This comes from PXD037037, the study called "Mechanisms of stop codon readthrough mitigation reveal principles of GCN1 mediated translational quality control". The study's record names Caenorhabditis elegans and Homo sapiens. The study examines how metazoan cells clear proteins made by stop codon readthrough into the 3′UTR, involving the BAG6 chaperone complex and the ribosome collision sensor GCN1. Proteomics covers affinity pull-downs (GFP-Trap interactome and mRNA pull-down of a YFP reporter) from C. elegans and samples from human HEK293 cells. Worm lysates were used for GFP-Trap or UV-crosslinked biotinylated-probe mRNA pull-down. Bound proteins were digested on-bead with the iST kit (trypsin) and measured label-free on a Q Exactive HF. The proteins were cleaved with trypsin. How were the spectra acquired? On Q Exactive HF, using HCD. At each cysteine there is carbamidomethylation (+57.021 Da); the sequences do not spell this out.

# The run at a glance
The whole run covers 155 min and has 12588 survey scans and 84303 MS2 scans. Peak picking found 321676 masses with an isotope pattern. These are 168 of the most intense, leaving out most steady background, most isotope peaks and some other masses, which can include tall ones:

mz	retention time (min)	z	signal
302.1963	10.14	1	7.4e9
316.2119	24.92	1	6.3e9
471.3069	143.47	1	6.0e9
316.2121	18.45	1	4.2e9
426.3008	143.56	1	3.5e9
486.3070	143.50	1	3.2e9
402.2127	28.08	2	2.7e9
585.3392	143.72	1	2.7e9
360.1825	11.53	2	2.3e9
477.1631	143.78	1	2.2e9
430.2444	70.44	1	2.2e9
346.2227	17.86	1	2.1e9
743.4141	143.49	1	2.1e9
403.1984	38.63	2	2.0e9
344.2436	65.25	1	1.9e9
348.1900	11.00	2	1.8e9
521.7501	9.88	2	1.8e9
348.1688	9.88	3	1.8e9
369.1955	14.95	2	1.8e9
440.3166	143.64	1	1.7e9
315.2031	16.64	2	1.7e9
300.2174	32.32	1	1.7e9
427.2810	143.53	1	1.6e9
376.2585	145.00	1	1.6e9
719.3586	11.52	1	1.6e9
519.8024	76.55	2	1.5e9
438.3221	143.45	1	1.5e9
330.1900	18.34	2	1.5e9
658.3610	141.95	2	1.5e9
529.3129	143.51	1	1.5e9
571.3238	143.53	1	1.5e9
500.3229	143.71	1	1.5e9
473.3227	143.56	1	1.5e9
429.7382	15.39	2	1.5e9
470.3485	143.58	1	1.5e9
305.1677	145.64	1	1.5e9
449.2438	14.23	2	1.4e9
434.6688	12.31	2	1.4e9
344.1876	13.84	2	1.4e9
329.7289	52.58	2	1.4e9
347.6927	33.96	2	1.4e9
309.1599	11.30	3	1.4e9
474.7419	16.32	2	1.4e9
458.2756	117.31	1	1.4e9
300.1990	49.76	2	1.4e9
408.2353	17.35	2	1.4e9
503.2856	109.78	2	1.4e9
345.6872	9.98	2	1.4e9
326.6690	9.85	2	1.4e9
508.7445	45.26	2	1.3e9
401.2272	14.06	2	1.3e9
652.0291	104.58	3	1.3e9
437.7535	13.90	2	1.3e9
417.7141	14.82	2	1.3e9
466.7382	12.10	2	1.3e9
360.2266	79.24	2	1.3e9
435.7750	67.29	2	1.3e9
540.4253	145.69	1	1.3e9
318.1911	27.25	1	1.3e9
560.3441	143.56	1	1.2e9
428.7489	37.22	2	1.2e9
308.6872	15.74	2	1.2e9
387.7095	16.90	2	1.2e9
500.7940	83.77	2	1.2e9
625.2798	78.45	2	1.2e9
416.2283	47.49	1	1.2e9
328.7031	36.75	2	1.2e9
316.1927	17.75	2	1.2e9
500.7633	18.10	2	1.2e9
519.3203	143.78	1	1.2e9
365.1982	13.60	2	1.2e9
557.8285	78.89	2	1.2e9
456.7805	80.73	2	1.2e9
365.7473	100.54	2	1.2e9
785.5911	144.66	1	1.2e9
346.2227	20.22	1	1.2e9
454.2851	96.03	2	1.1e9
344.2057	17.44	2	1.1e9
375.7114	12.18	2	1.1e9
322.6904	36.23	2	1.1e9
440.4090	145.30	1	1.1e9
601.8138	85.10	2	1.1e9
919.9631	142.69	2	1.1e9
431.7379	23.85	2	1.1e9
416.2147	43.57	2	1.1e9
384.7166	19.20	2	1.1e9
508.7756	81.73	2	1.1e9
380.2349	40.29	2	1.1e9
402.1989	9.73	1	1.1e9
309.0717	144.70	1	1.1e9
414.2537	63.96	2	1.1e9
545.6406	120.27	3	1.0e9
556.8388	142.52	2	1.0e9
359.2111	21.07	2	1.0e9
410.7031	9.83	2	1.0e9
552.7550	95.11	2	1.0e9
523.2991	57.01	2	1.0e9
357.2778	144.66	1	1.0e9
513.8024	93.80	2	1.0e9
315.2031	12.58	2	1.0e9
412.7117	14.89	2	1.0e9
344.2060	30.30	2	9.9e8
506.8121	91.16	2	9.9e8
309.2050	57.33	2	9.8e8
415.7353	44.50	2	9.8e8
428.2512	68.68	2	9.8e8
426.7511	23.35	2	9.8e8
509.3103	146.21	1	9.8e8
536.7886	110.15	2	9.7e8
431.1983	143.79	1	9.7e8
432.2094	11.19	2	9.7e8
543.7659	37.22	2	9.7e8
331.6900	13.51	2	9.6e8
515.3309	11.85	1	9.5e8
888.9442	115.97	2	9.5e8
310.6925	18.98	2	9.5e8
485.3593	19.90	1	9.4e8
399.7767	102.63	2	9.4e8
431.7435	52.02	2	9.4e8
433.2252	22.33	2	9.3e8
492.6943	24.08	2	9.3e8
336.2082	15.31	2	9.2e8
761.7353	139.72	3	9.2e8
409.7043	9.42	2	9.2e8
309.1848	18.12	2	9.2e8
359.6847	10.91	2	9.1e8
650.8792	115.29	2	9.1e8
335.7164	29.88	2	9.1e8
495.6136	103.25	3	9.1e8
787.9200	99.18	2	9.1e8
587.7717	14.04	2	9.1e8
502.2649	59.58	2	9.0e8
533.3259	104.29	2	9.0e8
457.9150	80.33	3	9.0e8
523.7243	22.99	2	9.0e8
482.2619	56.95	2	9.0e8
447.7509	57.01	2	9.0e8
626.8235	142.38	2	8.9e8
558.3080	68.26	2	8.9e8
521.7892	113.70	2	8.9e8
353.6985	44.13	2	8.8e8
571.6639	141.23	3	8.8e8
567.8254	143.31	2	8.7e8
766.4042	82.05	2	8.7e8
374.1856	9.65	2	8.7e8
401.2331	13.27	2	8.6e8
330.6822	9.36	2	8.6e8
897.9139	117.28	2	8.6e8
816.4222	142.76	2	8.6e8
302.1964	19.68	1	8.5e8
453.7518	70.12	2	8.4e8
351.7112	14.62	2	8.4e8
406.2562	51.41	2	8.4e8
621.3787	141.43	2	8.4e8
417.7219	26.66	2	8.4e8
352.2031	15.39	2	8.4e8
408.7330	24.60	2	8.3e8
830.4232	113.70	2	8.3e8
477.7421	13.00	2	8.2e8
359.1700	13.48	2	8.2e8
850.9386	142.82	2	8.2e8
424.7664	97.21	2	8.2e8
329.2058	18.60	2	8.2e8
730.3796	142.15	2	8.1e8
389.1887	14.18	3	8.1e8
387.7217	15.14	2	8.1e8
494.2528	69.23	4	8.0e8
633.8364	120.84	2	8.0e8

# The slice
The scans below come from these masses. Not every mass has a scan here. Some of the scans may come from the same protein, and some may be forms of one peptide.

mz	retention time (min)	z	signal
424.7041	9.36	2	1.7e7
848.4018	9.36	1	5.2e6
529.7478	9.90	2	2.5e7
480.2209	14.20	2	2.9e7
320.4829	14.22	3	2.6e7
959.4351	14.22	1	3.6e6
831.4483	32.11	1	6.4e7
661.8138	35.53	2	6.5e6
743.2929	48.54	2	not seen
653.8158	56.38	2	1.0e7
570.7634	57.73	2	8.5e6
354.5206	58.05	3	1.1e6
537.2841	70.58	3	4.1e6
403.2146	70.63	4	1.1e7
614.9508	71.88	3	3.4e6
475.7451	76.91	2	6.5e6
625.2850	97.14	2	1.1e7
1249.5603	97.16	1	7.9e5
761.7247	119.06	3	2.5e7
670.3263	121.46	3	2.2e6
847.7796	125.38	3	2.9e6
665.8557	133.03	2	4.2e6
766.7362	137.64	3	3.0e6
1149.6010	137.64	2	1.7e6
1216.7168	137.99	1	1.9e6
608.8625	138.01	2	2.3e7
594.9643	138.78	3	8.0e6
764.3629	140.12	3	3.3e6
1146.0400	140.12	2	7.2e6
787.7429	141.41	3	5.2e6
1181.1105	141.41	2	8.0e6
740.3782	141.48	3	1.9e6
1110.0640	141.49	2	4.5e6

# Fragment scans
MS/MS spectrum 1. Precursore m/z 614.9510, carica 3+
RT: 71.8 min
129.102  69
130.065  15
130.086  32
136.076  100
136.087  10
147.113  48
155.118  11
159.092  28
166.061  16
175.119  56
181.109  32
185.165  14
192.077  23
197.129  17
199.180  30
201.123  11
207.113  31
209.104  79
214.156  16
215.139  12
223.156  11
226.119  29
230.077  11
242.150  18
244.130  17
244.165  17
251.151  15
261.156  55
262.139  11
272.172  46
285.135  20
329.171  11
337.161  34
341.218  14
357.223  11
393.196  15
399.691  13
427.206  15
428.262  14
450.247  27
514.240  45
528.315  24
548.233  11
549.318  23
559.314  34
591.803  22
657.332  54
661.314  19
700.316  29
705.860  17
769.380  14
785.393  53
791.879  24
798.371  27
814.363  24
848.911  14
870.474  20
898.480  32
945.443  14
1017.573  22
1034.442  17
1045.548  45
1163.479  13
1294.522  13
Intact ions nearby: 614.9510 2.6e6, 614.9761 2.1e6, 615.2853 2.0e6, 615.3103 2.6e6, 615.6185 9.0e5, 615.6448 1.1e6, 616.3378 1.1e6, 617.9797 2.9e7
What each peak is: y1 +R 175.119, y3 +HD 427.206, y4 +S 514.240, y5 +W 700.316, y6 +N 814.363, y8 +GY 1034.442, y9 +E 1163.479, y10 +M 1294.522, b2 +AH 209.104, b3 +Q 337.161, b4 +L 450.247, b5 +V 549.318, a2 181.109, internal QLV 341.218, Imm-Y 136.076, Imm-W 159.092
What it could be:
1) AHQLVMEGYNWSHDR: 0.99
From: Serine/threonine-protein phosphatase 2A catalytic subunit (let-92, G5EGK8)
Looks chimeric with: RTVAGGDQIFHLDGDNK/3 at m/z 614.98, with y1 147.113, y2 261.156, b3 357.223, b4 428.262, y5 548.233, b7 657.332, y6 661.314, b8 785.393, y7 798.371, b9 898.480, y8 945.443, b10 1045.548

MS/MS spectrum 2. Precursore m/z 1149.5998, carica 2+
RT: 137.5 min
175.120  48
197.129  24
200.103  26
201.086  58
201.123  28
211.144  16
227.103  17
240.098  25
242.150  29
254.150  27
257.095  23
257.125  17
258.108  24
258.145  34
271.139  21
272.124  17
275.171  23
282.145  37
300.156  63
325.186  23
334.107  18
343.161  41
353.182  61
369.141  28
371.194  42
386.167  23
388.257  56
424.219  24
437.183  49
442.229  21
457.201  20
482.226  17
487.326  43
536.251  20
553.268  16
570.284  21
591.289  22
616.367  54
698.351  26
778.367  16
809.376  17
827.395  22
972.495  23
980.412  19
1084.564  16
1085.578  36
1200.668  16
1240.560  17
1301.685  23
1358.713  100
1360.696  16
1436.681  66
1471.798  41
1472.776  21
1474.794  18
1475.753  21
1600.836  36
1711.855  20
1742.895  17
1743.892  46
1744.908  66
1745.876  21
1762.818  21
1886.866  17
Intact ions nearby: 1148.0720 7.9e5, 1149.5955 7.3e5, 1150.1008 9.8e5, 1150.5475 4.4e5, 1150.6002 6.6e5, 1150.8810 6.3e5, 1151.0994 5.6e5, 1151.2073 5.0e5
What each peak is: y2 +QK 275.171, y3 +L 388.257, y4 +V 487.326, y5 +E 616.367, y10 1200.668, y11 +T 1301.685, y12 +G 1358.713, y13 +I 1471.798, y14 +E 1600.836, b2 +EA 201.086, b3 +V 300.156, b4 +A 371.194, b5 +A 442.229, b6 +Q 570.284, b7 +Q 698.351, b8 +E 827.395, y2-NH3 258.145, y15-NH3 1711.855, b3-H2O 282.145, b4-H2O 353.182, b5-H2O 424.219, b6-NH3 553.268, b8-H2O 809.376, internal AQ 200.103, internal QE-H2O 240.098, internal LQ 242.150, internal QQ 257.125, internal QE 258.108, internal AAQ 271.139, internal QQE 386.167, internal AQQE 457.201
What it could be:
1) EAVAAQQEIGTDLEQVEVLQK: 0.99
From: Spectrin alpha chain (spc-1, G4S034)

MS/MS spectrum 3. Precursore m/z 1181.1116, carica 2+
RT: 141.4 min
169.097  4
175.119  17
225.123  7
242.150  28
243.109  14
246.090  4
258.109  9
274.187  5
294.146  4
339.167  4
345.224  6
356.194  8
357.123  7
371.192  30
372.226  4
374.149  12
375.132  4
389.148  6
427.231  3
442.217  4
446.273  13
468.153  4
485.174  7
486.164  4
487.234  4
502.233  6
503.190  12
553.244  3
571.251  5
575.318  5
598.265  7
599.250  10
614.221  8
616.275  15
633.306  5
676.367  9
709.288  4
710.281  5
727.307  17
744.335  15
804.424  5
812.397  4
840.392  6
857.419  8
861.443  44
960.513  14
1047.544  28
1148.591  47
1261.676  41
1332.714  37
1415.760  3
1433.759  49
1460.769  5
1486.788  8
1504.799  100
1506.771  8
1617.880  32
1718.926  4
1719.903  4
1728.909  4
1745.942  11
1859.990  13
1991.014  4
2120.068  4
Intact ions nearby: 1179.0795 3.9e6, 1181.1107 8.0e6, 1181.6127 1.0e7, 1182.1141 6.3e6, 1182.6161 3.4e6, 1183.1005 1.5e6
What each peak is: y1 +R 175.119, y2 +V 274.187, y3 +A 345.224, y4 +T 446.273, y5 +E 575.318, y6 +T 676.367, y7 +Q 804.424, y8 +G 861.443, y9 +V 960.513, y10 +S 1047.544, y11 +T 1148.591, y12 +L 1261.676, y13 +A 1332.714, y14 +T 1433.759, y15 +A 1504.799, y16 +I 1617.880, y17 +Q 1745.942, y18 +N 1859.990, y19 +M 1991.014, y20 +E 2120.068, b2 +LQ 242.150, b3 +E 371.192, b4 +M 502.233, b5 +N 616.275, b6 +Q 744.335, b7 +I 857.419, y14-H2O 1415.760, y15-H2O 1486.788, y17-NH3 1728.909, b2-NH3 225.123, b5-H2O 598.265, b5-NH3 599.250, b6-NH3 727.307, b7-NH3 840.392, internal NQ 243.109, internal MN 246.090, internal QE 258.109, internal NQI 356.194, internal EMN-H2O 357.123, internal MNQ 374.149, internal EMN 375.132, internal QEM 389.148, internal NQIA 427.231, internal MNQI 487.234, internal QEMN 503.190
What it could be:
1) LQEMNQIATALTSVGQTETAVR: 0.99
From: Spectrin alpha chain (spc-1, G4S034)

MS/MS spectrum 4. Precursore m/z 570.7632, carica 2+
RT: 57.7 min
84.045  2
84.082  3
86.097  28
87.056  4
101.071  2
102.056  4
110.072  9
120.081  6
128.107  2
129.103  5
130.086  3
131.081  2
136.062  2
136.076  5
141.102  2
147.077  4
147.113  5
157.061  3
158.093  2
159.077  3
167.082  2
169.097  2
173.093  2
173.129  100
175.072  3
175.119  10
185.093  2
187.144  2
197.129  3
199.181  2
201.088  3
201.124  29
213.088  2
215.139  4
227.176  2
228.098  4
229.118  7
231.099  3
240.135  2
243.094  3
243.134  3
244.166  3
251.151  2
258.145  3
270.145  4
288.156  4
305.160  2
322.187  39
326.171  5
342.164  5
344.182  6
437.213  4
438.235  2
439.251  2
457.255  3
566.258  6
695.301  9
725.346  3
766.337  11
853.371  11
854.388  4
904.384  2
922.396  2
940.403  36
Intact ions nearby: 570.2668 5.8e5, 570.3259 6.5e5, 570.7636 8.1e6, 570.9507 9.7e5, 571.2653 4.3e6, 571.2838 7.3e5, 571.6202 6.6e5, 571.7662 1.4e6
What each peak is: y1 +R 175.119, y2 +F 322.187, y3 +D 437.213, y4 +E 566.258, y5 +E 695.301, y6 +A 766.337, y7 +S 853.371, y8 +S 940.403, b2 +SL 201.124, b3 +S 288.156, y1-NH3 158.093, y2-NH3 305.160, y8-H2O 922.396, b3-H2O 270.145, a2 173.129, internal SA-CO 131.081, internal SS-CO 147.077, internal SS-H2O 157.061, internal SA 159.077, internal AE-CO 173.093, internal SS 175.072, internal AE 201.088, Imm-E-H2O 84.045, Imm-L/I 86.097, Imm-E 102.056, Imm-F 120.081
What it could be:
1) SLSSAEEDFR: 0.99
From: Spectrin alpha chain (spc-1, G4S034)

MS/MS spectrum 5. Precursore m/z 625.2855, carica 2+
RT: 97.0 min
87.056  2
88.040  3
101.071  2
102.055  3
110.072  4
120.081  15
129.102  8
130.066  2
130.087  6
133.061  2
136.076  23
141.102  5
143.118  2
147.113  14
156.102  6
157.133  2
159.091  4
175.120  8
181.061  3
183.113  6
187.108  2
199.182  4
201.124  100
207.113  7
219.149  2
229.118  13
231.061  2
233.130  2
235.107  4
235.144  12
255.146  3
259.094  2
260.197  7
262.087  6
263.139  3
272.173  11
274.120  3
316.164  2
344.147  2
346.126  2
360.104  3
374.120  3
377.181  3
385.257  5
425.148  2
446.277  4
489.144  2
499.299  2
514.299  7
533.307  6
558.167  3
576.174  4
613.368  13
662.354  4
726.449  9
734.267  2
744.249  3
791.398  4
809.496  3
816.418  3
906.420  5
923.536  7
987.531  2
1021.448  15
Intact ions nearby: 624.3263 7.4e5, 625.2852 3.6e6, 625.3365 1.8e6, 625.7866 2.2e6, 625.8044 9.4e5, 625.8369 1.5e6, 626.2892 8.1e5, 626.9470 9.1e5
What each peak is: y1 +K 147.113, y2 +I 260.197, y3 +W 446.277, y4 +S 533.307, y5 +E 662.354, y6 +E 791.398, y7 +D 906.420, y8 +D 1021.448, b2 +DI 229.118, b3 +D 344.147, y1-H2O 129.102, y1-NH3 130.087, a1 88.040, a2 201.124, internal DD 231.061, internal EE 259.094, internal SW 274.120, internal EES 346.126, internal DDE 360.104, internal DEE 374.120, internal DDEE 489.144, Imm-E 102.055, Imm-W 159.091
What it could be:
1) DIDDEESWIK: 0.99
From: Spectrin alpha chain (spc-1, G4S034)

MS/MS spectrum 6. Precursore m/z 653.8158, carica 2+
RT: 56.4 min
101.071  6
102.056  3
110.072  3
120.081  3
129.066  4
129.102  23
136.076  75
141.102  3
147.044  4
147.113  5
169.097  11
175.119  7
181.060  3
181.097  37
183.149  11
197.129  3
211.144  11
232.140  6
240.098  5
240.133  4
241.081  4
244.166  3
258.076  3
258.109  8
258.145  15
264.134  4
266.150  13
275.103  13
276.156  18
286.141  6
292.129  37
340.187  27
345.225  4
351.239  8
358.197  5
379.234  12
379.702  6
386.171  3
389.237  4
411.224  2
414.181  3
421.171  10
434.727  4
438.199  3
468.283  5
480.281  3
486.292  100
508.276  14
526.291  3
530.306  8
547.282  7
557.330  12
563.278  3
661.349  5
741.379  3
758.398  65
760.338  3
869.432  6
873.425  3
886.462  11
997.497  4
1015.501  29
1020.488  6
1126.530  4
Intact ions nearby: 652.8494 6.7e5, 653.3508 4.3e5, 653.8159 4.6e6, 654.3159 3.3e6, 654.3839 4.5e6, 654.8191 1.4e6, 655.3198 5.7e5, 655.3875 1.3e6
What each peak is: y1 +R 175.119, y2 +G 232.140, y3 +L 345.225, y5 +GQ 530.306, y6 +M 661.349, y7 +P 758.398, y7(2+) 379.702, y8 +Q 886.462, y9 +E 1015.501, b2 +YQ 292.129, b3 +E 421.171, y7-NH3 741.379, y8-NH3 869.432, y9-H2O 997.497, y10-NH3 1126.530, y10-H2O(2+) 563.278, b2-NH3 275.103, a2 264.134, internal QE-H2O 240.098, internal QE 258.109, internal QPMG 414.181, Imm-Q 101.071, Imm-E 102.056, Imm-Y 136.076
What it could be:
1) YQEQPMGQLGR: 0.99
From: Spectrin alpha chain (spc-1, G4S034)

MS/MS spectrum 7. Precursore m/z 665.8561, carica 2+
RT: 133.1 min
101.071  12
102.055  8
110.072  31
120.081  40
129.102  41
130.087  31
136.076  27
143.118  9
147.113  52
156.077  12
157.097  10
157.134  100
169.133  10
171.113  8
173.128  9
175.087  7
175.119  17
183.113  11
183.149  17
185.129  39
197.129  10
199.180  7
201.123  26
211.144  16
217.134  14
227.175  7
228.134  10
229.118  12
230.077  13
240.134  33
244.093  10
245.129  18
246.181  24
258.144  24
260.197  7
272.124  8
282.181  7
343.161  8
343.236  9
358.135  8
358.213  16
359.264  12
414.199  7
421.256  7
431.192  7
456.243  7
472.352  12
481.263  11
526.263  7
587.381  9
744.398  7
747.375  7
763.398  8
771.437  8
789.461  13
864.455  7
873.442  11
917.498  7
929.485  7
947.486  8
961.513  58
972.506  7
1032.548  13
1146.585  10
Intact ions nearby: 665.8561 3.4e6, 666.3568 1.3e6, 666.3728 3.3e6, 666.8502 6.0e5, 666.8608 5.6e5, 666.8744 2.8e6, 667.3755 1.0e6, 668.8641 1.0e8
What each peak is: y1 +K 147.113, y2 +V 246.181, y3 +L 359.264, y4 +L 472.352, y5 +D 587.381, y6 +W[Oxidation] 789.461, y7 +Q 917.498, y8 +D 1032.548, y9 +N 1146.585, b2 +AL 185.129, b4 +ND 414.199, y1-H2O 129.102, y1-NH3 130.087, y6-H2O 771.437, a2 157.134, internal LND 343.161, internal NDQ 358.135, internal W[Oxidation]DL 431.192, Imm-Q 101.071
What it could be:
1) ALNDQW[Oxidation]DLLVK: 0.90
From: Spectrin alpha chain (spc-1, G4S034)

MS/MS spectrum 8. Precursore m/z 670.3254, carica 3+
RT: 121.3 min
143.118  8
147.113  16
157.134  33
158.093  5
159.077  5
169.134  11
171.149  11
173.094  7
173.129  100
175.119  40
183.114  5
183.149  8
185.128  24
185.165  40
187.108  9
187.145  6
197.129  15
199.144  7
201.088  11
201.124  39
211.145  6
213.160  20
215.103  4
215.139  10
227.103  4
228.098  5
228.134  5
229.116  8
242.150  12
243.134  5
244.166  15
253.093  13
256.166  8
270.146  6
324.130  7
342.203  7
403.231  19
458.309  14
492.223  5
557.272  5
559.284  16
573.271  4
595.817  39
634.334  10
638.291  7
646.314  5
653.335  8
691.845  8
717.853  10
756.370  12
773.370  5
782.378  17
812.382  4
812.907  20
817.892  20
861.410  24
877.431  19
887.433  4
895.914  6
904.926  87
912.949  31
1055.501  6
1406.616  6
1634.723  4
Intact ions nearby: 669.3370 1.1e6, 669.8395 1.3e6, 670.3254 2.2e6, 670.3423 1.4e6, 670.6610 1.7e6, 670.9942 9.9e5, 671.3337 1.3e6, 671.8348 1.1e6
What each peak is: y1 +R 175.119, y3 +LD 403.231, y5 +QD 646.314, y9(2+) 595.817, y10(2+) +D 653.335, y11(2+) +E 717.853, y12(2+) +E 782.378, y13(2+) +A 817.892, y14(2+) +S 861.410, y15(2+) +S 904.926, b2 +SL 201.124, y1-NH3 158.093, y12-H2O(2+) 773.370, y15-H2O(2+) 895.914, b2-H2O 183.114, b3-H2O 270.146, a2 173.129, internal SA 159.077, internal AE-CO 173.094, internal AE 201.088, internal DL 229.116, internal QL 242.150
What it could be:
1) SLSSAEEDFRQLQDLDR: 0.99
From: Spectrin alpha chain (spc-1, G4S034)

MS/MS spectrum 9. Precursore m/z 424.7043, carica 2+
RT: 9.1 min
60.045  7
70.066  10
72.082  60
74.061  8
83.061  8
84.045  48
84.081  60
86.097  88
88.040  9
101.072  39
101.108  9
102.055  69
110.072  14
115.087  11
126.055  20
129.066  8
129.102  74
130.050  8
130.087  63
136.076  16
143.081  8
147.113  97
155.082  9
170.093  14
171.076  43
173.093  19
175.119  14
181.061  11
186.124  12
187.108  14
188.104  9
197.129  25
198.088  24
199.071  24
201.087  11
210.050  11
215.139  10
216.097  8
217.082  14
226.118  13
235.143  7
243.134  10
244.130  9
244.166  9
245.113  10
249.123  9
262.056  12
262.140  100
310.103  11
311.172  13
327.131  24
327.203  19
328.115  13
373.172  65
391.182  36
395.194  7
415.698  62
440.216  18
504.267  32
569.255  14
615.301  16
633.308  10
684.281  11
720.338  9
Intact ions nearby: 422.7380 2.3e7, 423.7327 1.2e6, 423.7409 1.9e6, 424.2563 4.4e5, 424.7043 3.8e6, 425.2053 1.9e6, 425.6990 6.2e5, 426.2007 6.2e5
What each peak is: y1 +K 147.113, y2 +D 262.140, y3 +E 391.182, y4 +I 504.267, y5 +E 633.308, y6 +S 720.338, b2 +QS 216.097, y1-H2O 129.102, y1-NH3 130.087, y2-H2O 244.130, y2-NH3 245.113, y3-H2O 373.172, y5-H2O 615.301, b2-H2O 198.088, b2-NH3 199.071, b3-H2O 327.131, b3-NH3 328.115, b4-H2O 440.216, b5-H2O 569.255, b6-H2O 684.281, a1 101.072, a2 188.104, precursor-H2O(2+) 415.698, internal EI-CO 215.139, internal SE 217.082, internal EI 243.134, Imm-S 60.045, Imm-E-H2O 84.045, Imm-K-NH3 84.081, Imm-L/I 86.097, Imm-D 88.040, Imm-K 101.108, Imm-E 102.055
What it could be:
1) QSEIEDK: 0.99
From: Spectrin alpha chain (spc-1, G4S034)

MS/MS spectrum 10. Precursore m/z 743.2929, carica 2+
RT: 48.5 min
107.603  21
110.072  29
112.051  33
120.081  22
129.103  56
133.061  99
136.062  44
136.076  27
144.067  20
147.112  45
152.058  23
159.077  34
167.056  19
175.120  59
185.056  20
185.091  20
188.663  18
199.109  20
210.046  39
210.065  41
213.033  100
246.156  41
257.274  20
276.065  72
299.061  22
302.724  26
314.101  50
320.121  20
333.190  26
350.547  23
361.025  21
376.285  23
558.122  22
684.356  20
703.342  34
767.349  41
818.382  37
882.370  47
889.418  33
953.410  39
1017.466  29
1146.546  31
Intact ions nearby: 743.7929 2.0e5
What each peak is: y1 +R 175.120, y2 +A 246.156, y3 +S 333.190, y6 +TWM[Oxidation] 767.349, y7 +D 882.370, y8 +A 953.410, b2 +DC 276.065, y7-CH4SO 818.382, y8-CH4SO 889.418
What it could be:
1) DCEQADTWM[Oxidation]SAR: 0.99
From: Spectrin alpha chain (spc-1, G4S034)

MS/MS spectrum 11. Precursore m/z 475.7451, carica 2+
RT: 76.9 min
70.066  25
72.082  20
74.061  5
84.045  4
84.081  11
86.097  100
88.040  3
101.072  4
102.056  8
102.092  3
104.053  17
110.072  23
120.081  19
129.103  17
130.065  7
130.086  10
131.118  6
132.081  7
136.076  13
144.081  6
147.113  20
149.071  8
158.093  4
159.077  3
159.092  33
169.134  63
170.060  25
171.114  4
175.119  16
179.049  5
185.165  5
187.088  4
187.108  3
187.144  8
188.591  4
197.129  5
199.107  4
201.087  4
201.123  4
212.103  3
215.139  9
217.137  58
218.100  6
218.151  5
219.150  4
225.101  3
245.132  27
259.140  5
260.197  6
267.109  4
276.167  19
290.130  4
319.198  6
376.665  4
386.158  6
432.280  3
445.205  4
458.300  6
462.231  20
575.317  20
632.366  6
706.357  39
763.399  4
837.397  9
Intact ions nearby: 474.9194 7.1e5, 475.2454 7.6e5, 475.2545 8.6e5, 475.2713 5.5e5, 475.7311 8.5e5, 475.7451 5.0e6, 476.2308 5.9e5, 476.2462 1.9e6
What each peak is: y1 +R 175.119, y2 +T 276.167, y4 +GE 462.231, y5 +L 575.317, y6 +M 706.357, y7 +M 837.397, b2 +LM 245.132, y1-NH3 158.093, y2-NH3 259.140, y4-NH3 445.205, a2 217.137, internal LG 171.114, Imm-T 74.061, Imm-E-H2O 84.045, Imm-L/I 86.097, Imm-E 102.056, Imm-M 104.053
What it could be:
1) LMMLGETR: 0.99
From: Spectrin alpha chain (spc-1, G4S034)

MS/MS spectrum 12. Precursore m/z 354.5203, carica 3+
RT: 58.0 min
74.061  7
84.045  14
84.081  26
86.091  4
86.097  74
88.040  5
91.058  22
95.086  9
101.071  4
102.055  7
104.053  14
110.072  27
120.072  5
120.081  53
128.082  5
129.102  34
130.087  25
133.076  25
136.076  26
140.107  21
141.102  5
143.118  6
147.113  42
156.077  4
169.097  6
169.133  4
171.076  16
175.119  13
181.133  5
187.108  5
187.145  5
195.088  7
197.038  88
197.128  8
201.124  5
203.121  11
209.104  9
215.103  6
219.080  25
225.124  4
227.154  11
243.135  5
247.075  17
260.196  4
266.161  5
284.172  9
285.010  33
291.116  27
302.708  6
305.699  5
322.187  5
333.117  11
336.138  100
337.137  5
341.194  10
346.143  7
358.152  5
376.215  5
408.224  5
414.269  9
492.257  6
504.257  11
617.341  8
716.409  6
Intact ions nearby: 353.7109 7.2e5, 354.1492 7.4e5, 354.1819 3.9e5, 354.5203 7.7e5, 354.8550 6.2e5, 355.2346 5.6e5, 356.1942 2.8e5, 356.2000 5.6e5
What each peak is: y1 +K 147.113, y1(2+) 74.061, y2 +H 284.172, y3 +G 341.194, y4 +Y 504.257, y5 +L 617.341, y6 +V 716.409, b2 +VD 215.103, b3 +M 346.143, y1-H2O 129.102, y1-NH3 130.087, y2-H2O 266.161, a2 187.108, internal YGH 358.152, Imm-K-NH3 84.081, Imm-L/I 86.097, Imm-D 88.040, Imm-M 104.053, Imm-H 110.072, Imm-Y 136.076
What it could be:
1) VDMVLYGHK: 0.99
From: Purple acid phosphatase (CELE_Y105C5B.3, Q9NAM9)

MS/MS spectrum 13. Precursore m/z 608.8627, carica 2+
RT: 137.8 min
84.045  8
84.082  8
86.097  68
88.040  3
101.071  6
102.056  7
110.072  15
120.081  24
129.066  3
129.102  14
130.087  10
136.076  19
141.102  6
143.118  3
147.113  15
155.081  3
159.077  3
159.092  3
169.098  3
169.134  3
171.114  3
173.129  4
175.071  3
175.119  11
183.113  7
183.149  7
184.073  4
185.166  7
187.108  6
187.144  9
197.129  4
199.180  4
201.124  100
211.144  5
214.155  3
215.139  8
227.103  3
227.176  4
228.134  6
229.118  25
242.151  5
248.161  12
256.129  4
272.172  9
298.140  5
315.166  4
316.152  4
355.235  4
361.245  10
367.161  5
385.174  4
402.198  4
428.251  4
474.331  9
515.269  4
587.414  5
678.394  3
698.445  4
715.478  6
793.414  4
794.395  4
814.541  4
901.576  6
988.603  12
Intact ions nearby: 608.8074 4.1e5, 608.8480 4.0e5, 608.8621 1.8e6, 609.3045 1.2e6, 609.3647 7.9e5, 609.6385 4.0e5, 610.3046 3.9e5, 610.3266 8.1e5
What each peak is: y1 +K 147.113, y2 +T 248.161, y3 +L 361.245, y4 +L 474.331, y5 +I 587.414, y6 +Q 715.478, y7 +V 814.541, y8 +S 901.576, y9 +S 988.603, b2 +DL 229.118, b3 +S 316.152, y1-H2O 129.102, y1-NH3 130.087, y6-NH3 698.445, b3-H2O 298.140, b4-H2O 385.174, a1 88.040, a2 201.124, internal SV-H2O 169.098, internal SS 175.071, internal SV 187.108, internal LT-CO 187.144, internal LT-H2O 197.129, internal IL-CO 199.180, internal QI-CO 214.155, internal LT 215.139, internal IL 227.176, internal VQ 228.134, internal QI 242.151, internal SVQ 315.166, internal QIL 355.235, internal SSVQ 402.198, internal SVQI 428.251, Imm-Q-NH3 84.045, Imm-K-NH3 84.082, Imm-L/I 86.097, Imm-Q 101.071
What it could be:
1) DLSSVQILLTK: 0.99
From: Spectrin alpha chain (spc-1, G4S034)

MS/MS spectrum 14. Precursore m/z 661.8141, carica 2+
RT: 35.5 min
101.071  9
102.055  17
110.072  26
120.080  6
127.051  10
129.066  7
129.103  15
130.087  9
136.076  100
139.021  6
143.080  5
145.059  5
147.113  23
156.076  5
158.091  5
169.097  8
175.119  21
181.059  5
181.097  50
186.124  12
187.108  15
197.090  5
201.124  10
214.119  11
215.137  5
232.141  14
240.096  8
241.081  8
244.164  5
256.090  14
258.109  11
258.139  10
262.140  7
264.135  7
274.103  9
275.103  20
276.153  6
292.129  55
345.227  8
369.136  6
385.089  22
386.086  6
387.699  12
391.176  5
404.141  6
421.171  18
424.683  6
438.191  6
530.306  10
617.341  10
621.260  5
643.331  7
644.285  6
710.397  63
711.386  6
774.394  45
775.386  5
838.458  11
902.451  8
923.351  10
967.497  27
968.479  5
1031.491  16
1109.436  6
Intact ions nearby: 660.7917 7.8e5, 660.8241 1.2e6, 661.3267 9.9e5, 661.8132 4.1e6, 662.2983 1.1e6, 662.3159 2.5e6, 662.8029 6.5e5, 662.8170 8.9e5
Against scan 6, the neutral mass is about 16.00 Da heavier. Recurring here: that scan's b2, b3, y1, y2, y3 and y5. Moved by the same mass, divided by the ion's charge: that scan's y7 to 774.394, y7(2+) to 387.699, y8 to 902.451, y9 to 1031.491.
What each peak is: y1 +R 175.119, y2 +G 232.141, y3 +L 345.227, y5 +GQ 530.306, y7 +PM[Oxidation] 774.394, y7(2+) 387.699, y8 +Q 902.451, y9 +E 1031.491, b2 +YQ 292.129, b3 +E 421.171, y1-NH3 158.091, y7-CH4SO 710.397, y8-CH4SO 838.458, y9-CH4SO 967.497, b2-NH3 275.103, a2 264.135, Imm-Q 101.071, Imm-E 102.055, Imm-Y 136.076
What it could be:
1) YQEQPM[Oxidation]GQLGR: 0.99
From: Spectrin alpha chain (spc-1, G4S034)

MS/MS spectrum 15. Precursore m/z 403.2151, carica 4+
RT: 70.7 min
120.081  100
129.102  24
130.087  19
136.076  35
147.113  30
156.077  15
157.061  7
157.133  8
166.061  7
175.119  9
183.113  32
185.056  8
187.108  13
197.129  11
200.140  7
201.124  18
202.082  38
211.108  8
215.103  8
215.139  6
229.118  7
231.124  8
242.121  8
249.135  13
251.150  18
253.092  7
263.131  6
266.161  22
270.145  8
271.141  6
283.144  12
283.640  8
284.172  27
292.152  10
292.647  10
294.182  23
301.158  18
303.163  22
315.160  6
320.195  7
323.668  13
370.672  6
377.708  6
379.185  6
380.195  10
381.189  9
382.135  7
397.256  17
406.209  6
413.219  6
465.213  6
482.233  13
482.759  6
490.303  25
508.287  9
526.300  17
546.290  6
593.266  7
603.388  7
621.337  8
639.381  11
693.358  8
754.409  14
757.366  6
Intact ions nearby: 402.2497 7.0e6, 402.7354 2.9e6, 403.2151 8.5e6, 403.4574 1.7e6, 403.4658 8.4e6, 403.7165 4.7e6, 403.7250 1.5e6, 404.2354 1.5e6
What each peak is: y1 +K 147.113, y2 +H 284.172, y3 +L 397.256, y4 +E 526.300, y5 +L 639.381, y5(2+) 320.195, y6 +D 754.409, y6(2+) 377.708, b2 +KH 266.161, b3 +D 381.189, b4 +T 482.233, b5(2+) +F 315.160, b6 +Q 757.366, b6(2+) 379.185, y1-H2O 129.102, y1-NH3 130.087, y4-H2O 508.287, y8-NH3(2+) 482.759, b2-NH3 249.135, b4-NH3 465.213, b6-NH3(2+) 370.672, internal ELH 380.195, Imm-F 120.081
What it could be:
1) KHDTFQVDLELHK: 0.99
From: Spectrin alpha chain (spc-1, G4S034)

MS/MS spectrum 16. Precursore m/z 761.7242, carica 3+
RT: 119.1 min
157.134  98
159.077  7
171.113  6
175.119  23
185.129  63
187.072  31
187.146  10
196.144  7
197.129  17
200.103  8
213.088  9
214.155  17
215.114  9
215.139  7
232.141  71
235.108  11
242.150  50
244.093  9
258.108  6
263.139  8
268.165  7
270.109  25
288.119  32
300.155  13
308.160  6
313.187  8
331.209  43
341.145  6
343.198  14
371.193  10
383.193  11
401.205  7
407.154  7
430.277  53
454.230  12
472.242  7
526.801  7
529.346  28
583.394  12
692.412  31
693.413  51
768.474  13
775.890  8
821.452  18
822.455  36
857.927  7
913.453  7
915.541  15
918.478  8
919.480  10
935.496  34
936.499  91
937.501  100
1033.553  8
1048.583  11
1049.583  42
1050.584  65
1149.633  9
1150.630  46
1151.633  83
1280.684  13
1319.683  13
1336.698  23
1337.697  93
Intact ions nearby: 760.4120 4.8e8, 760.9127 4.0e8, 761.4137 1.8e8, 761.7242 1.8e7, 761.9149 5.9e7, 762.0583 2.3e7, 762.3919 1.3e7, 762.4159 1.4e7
What each peak is: y1 +R 175.119, y5 583.394, y7 +NA 768.474, y8 +F 915.541, y9(2+) +H 526.801, y14(2+) 857.927, b2 +QL 242.150, b3 +A 313.187, y13-NH3(2+) 775.890, y15-NH3(2+) 913.453, a2 214.155
What it could be:
1) QLAQQFQEEEHFNAPVIVR: 0.90
From: Spectrin alpha chain (spc-1, G4S034)
Looks chimeric with: ALGETLNEYVVVGR/2 at m/z 760.41, with b2 185.129, y2 232.141, y3 331.209, b4 371.193, y4 430.277, b5 472.242, y5 529.346, y6 692.412, y7 821.452, y8 935.496, y9 1048.583, y10 1149.633

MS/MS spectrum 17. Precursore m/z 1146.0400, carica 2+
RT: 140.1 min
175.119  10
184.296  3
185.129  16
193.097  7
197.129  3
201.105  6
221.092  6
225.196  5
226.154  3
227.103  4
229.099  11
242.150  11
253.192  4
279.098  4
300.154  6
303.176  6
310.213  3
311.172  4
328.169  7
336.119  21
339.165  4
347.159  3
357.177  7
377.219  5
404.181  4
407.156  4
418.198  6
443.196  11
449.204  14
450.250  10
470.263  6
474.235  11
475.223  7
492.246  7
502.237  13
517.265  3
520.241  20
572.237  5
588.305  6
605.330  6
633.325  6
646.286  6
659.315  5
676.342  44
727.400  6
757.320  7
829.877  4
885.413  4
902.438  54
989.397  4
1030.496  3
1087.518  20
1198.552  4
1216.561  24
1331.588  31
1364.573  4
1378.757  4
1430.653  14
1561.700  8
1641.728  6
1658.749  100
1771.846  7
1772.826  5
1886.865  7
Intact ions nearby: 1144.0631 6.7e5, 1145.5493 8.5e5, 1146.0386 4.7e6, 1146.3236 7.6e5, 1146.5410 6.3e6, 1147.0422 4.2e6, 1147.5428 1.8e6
What each peak is: y1 +R 175.119, y2 +Q 303.176, y3 +F 450.250, y5 +PE 676.342, y7 +PE 902.438, y8 +Q 1030.496, y9 +G 1087.518, y10 +E 1216.561, y11 +D 1331.588, y12 +V 1430.653, y13 +M 1561.700, y14 +P 1658.749, y14(2+) 829.877, y15 +L 1771.846, y16 +D 1886.865, b2 +AL 185.129, b3 +G 242.150, b5 +YD 520.241, b6 +L 633.325, y5-NH3 659.315, y7-NH3 885.413, y10-H2O 1198.552, y14-NH3 1641.728, a5 492.246, a6 605.330, internal GY-CO 193.097, internal PM-CO 201.105, internal GY 221.092, internal PE 227.103, internal PM 229.099, internal YD 279.098, internal PMV 328.169, internal GYD 336.119, internal PMVD 443.196, internal LGYD 449.204, internal PMVDE 572.237
What it could be:
1) ALGYDLPMVDEGQPEPEFQR: 0.99
From: Spectrin alpha chain (spc-1, G4S034)

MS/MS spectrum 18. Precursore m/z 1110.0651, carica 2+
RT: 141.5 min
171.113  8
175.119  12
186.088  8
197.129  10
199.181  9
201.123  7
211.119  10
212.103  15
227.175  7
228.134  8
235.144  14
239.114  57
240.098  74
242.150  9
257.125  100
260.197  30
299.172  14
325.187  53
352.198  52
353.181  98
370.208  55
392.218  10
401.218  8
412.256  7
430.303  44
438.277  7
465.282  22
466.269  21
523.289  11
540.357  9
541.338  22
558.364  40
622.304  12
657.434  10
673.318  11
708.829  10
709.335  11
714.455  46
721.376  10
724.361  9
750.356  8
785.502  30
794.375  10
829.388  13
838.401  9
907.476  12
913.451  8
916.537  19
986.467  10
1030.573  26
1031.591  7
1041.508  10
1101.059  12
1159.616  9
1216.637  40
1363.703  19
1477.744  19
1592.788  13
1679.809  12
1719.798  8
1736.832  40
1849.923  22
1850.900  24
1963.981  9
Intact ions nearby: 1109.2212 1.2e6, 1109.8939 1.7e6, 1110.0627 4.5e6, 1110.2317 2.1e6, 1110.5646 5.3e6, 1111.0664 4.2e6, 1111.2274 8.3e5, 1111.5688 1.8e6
What each peak is: y2 +LK 260.197, y4 +GL 430.303, y5 +Q 558.364, y6 +V 657.434, y7 +G 714.455, y8 +A 785.502, y9 +M 916.537, y10 +N 1030.573, y11 +E 1159.616, y12 +G 1216.637, y13 +F 1363.703, y14 +N 1477.744, y15 +D 1592.788, y16 +S 1679.809, y17 +G 1736.832, y18 +L 1849.923, b2 +QQ 257.125, b3 +I 370.208, y5-NH3 541.338, y17-NH3 1719.798, b2-H2O 239.114, b2-NH3 240.098, b3-H2O 352.198, b3-NH3 353.181, b4-H2O 465.282, b4-NH3 466.269, b5-NH3 523.289, b7-H2O 724.361, b8-H2O 838.401, b9-NH3 986.467, precursor-H2O(2+) 1101.059, internal LG 171.113, internal QG 186.088, internal IL-CO 199.181, internal IL 227.175, internal VQ 228.134, internal QI 242.150, internal QGL 299.172, internal QILG 412.256
What it could be:
1) QQILGSDNFGENMAGVQGLLK: 0.99
From: Spectrin alpha chain (spc-1, G4S034)
Looks chimeric with: VYPPYNIYVSAHSDATSALQQISVVTESGTK/3 at m/z 1109.23, with y4 392.218, y6 622.304, y7 721.376, y9 907.476

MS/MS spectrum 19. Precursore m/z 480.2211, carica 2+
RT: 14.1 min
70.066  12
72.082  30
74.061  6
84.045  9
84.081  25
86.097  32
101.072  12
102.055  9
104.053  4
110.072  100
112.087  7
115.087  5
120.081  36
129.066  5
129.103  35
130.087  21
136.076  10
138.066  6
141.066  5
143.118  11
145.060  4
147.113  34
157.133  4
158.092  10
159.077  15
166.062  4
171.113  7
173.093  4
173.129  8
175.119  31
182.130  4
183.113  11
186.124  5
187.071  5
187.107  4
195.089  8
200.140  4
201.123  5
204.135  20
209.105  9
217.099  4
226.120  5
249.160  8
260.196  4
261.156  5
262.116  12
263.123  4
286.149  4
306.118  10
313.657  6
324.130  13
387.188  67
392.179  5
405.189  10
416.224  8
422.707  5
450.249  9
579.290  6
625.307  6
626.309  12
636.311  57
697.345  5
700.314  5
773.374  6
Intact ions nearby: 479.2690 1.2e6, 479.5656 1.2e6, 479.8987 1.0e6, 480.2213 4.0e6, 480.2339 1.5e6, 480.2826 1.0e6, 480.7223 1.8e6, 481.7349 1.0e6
What each peak is: y1 +R 175.119, y3 +FQ 450.249, y4 +E 579.290, y5 +G 636.311, y6 +H 773.374, y6(2+) 387.188, y7(2+) +A 422.707, b2 +DA 187.071, b3 +H 324.130, y1-NH3 158.092, y2-NH3 286.149, b3-H2O 306.118, a2 159.077, internal HG 195.089, internal AH 209.105, Imm-E-H2O 84.045, Imm-Q 101.072, Imm-E 102.055, Imm-H 110.072, Imm-R-NH3 112.087, Imm-F 120.081
What it could be:
1) DAHGEFQR: 0.99
From: Spectrin alpha chain (spc-1, G4S034)

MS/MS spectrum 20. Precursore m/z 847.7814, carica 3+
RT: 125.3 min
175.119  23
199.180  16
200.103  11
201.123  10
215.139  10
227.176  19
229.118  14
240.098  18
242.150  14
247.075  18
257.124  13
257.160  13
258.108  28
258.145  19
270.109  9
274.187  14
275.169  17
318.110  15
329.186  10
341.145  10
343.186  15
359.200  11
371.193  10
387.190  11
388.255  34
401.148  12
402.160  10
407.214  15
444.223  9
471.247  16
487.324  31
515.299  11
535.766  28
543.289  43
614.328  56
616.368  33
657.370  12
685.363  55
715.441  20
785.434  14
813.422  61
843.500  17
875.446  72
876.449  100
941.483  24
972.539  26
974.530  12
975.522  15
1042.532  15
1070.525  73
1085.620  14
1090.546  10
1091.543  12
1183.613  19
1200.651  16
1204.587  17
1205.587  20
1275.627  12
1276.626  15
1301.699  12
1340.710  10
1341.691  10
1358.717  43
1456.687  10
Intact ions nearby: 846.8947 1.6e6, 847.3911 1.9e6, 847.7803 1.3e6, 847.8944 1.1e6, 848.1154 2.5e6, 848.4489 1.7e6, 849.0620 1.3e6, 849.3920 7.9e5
Relative to scan 2, this peptide measures about 243.14 Da heavier. Shared peaks include that scan's y2, y3, y4, y5, y10, y11 and y12. Moved by the same mass: that scan's b2 to 444.223 (b4 here), b3 to 543.289 (b5 here), b4 to 614.328 (b6 here), b5 to 685.363 (b7 here), b6 to 813.422 (b8 here).
What each peak is: y2 +QK 275.169, y3 +L 388.255, y4 +V 487.324, y5 +E 616.368, y6 +V 715.441, y7 +Q 843.500, y8 +E 972.539, y9 +L 1085.620, y10 +D 1200.651, y11 +T 1301.699, y12 +G 1358.717, b4 444.223, b5 +V 543.289, b6 +A 614.328, b7 +A 685.363, b7(2+) 343.186, b8 +Q 813.422, b8(2+) 407.214, b9 +Q 941.483, b9(2+) 471.247, b10 +E 1070.525, b10(2+) 535.766, b11 +I 1183.613, b13 +GT 1341.691, y2-H2O 257.160, y2-NH3 258.145, y12-H2O 1340.710, a5 515.299, a7 657.370, a8 785.434, a10 1042.532, internal AQ 200.103, internal DL-CO 201.123, internal DL 229.118, internal QE-H2O 240.098, internal LQ 242.150, internal QQ 257.124, internal QE 258.108, internal QEI 371.193, internal IGTD 387.190
What it could be:
1) SREAVAAQQEIGTDLEQVEVLQK: 0.99
From: Spectrin alpha chain (spc-1, G4S034)

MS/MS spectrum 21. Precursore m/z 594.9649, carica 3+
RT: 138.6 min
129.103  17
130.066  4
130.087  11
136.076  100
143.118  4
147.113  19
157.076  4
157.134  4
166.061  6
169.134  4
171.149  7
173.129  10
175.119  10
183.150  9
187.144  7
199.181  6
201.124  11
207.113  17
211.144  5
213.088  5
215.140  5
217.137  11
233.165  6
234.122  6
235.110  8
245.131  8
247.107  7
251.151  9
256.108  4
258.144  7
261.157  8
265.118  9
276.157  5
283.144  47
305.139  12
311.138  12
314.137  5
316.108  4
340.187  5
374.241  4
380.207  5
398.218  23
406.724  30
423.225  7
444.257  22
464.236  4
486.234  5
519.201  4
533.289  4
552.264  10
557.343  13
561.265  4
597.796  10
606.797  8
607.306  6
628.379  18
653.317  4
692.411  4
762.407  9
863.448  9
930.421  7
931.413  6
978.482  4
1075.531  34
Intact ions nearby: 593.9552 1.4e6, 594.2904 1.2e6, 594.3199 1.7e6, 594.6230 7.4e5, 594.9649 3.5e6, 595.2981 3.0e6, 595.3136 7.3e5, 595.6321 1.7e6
What each peak is: y1 +K 147.113, y2 +E 276.157, y3 +F 423.225, y4 +E 552.264, y6 +PI 762.407, y7 +T 863.448, y8 +D 978.482, y9 +P 1075.531, y10(2+) +H 606.797, b2 +FY 311.138, y1-H2O 129.103, y1-NH3 130.087, y2-H2O 258.144, y2-NH3(2+) 130.066, y10-H2O(2+) 597.796, b10-H2O(2+) 607.306, a2 283.144, internal PI-CO 183.150, internal PI 211.144, internal PD 213.088, internal IH 251.151, internal PDT 314.137, internal PIE 340.187, internal FIH 398.218, internal PDTPIE 653.317, Imm-Y 136.076
What it could be:
1) FYFIHPDTPIEFEK: 0.99
From: CX domain-containing protein (CELE_F38B7.2, A5Z2T1)

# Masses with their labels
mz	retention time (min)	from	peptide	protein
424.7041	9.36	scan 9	QSEIEDK	spc-1
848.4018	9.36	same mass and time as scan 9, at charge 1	QSEIEDK	spc-1
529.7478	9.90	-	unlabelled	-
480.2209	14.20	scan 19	DAHGEFQR	spc-1
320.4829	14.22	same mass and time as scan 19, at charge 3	DAHGEFQR	spc-1
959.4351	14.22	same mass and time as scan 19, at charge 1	DAHGEFQR	spc-1
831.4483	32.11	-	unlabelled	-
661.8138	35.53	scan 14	YQEQPM[Oxidation]GQLGR	spc-1
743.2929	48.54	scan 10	DCEQADTWM[Oxidation]SAR	spc-1
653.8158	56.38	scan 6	YQEQPMGQLGR	spc-1
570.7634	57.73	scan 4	SLSSAEEDFR	spc-1
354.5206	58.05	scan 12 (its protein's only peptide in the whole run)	VDMVLYGHK	Purple acid phosphatase (Q9NAM9) (rests on one peptide)
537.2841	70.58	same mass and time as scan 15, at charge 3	KHDTFQVDLELHK	spc-1
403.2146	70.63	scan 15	KHDTFQVDLELHK	spc-1
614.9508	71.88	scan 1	AHQLVMEGYNWSHDR	let-92
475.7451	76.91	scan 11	LMMLGETR	spc-1
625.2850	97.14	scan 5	DIDDEESWIK	spc-1
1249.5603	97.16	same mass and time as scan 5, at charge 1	DIDDEESWIK	spc-1
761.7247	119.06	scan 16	QLAQQFQEEEHFNAPVIVR	spc-1
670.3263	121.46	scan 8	SLSSAEEDFRQLQDLDR	spc-1
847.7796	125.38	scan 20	SREAVAAQQEIGTDLEQVEVLQK	spc-1
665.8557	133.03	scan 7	ALNDQW[Oxidation]DLLVK	spc-1
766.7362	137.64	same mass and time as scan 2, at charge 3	EAVAAQQEIGTDLEQVEVLQK	spc-1
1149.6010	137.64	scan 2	EAVAAQQEIGTDLEQVEVLQK	spc-1
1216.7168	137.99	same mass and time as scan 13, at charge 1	DLSSVQILLTK	spc-1
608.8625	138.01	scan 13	DLSSVQILLTK	spc-1
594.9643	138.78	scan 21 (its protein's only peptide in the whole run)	FYFIHPDTPIEFEK	CX domain-containing protein (A5Z2T1) (rests on one peptide)
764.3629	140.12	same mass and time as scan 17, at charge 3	ALGYDLPMVDEGQPEPEFQR	spc-1
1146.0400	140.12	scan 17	ALGYDLPMVDEGQPEPEFQR	spc-1
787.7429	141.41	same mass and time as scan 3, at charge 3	LQEMNQIATALTSVGQTETAVR	spc-1
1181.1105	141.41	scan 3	LQEMNQIATALTSVGQTETAVR	spc-1
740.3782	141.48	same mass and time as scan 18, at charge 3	QQILGSDNFGENMAGVQGLLK	spc-1
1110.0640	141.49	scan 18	QQILGSDNFGENMAGVQGLLK	spc-1

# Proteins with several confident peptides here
- Scans 2, 3, 4, 5, 6, 7, 8, 9, 10, 11, 13, 14, 15, 16, 17, 18, 19 and 20: 17 peptides of Spectrin alpha chain (spc-1, G4S034). These scans cover residues 756-774, 975-985, 1060-1066, 1070-1077, 1103-1125, 1141-1162, 1412-1423, 1592-1602, 1729-1738, 1850-1883, 1967-1977, 2091-2115 and 2308-2327 of its 2427 residues.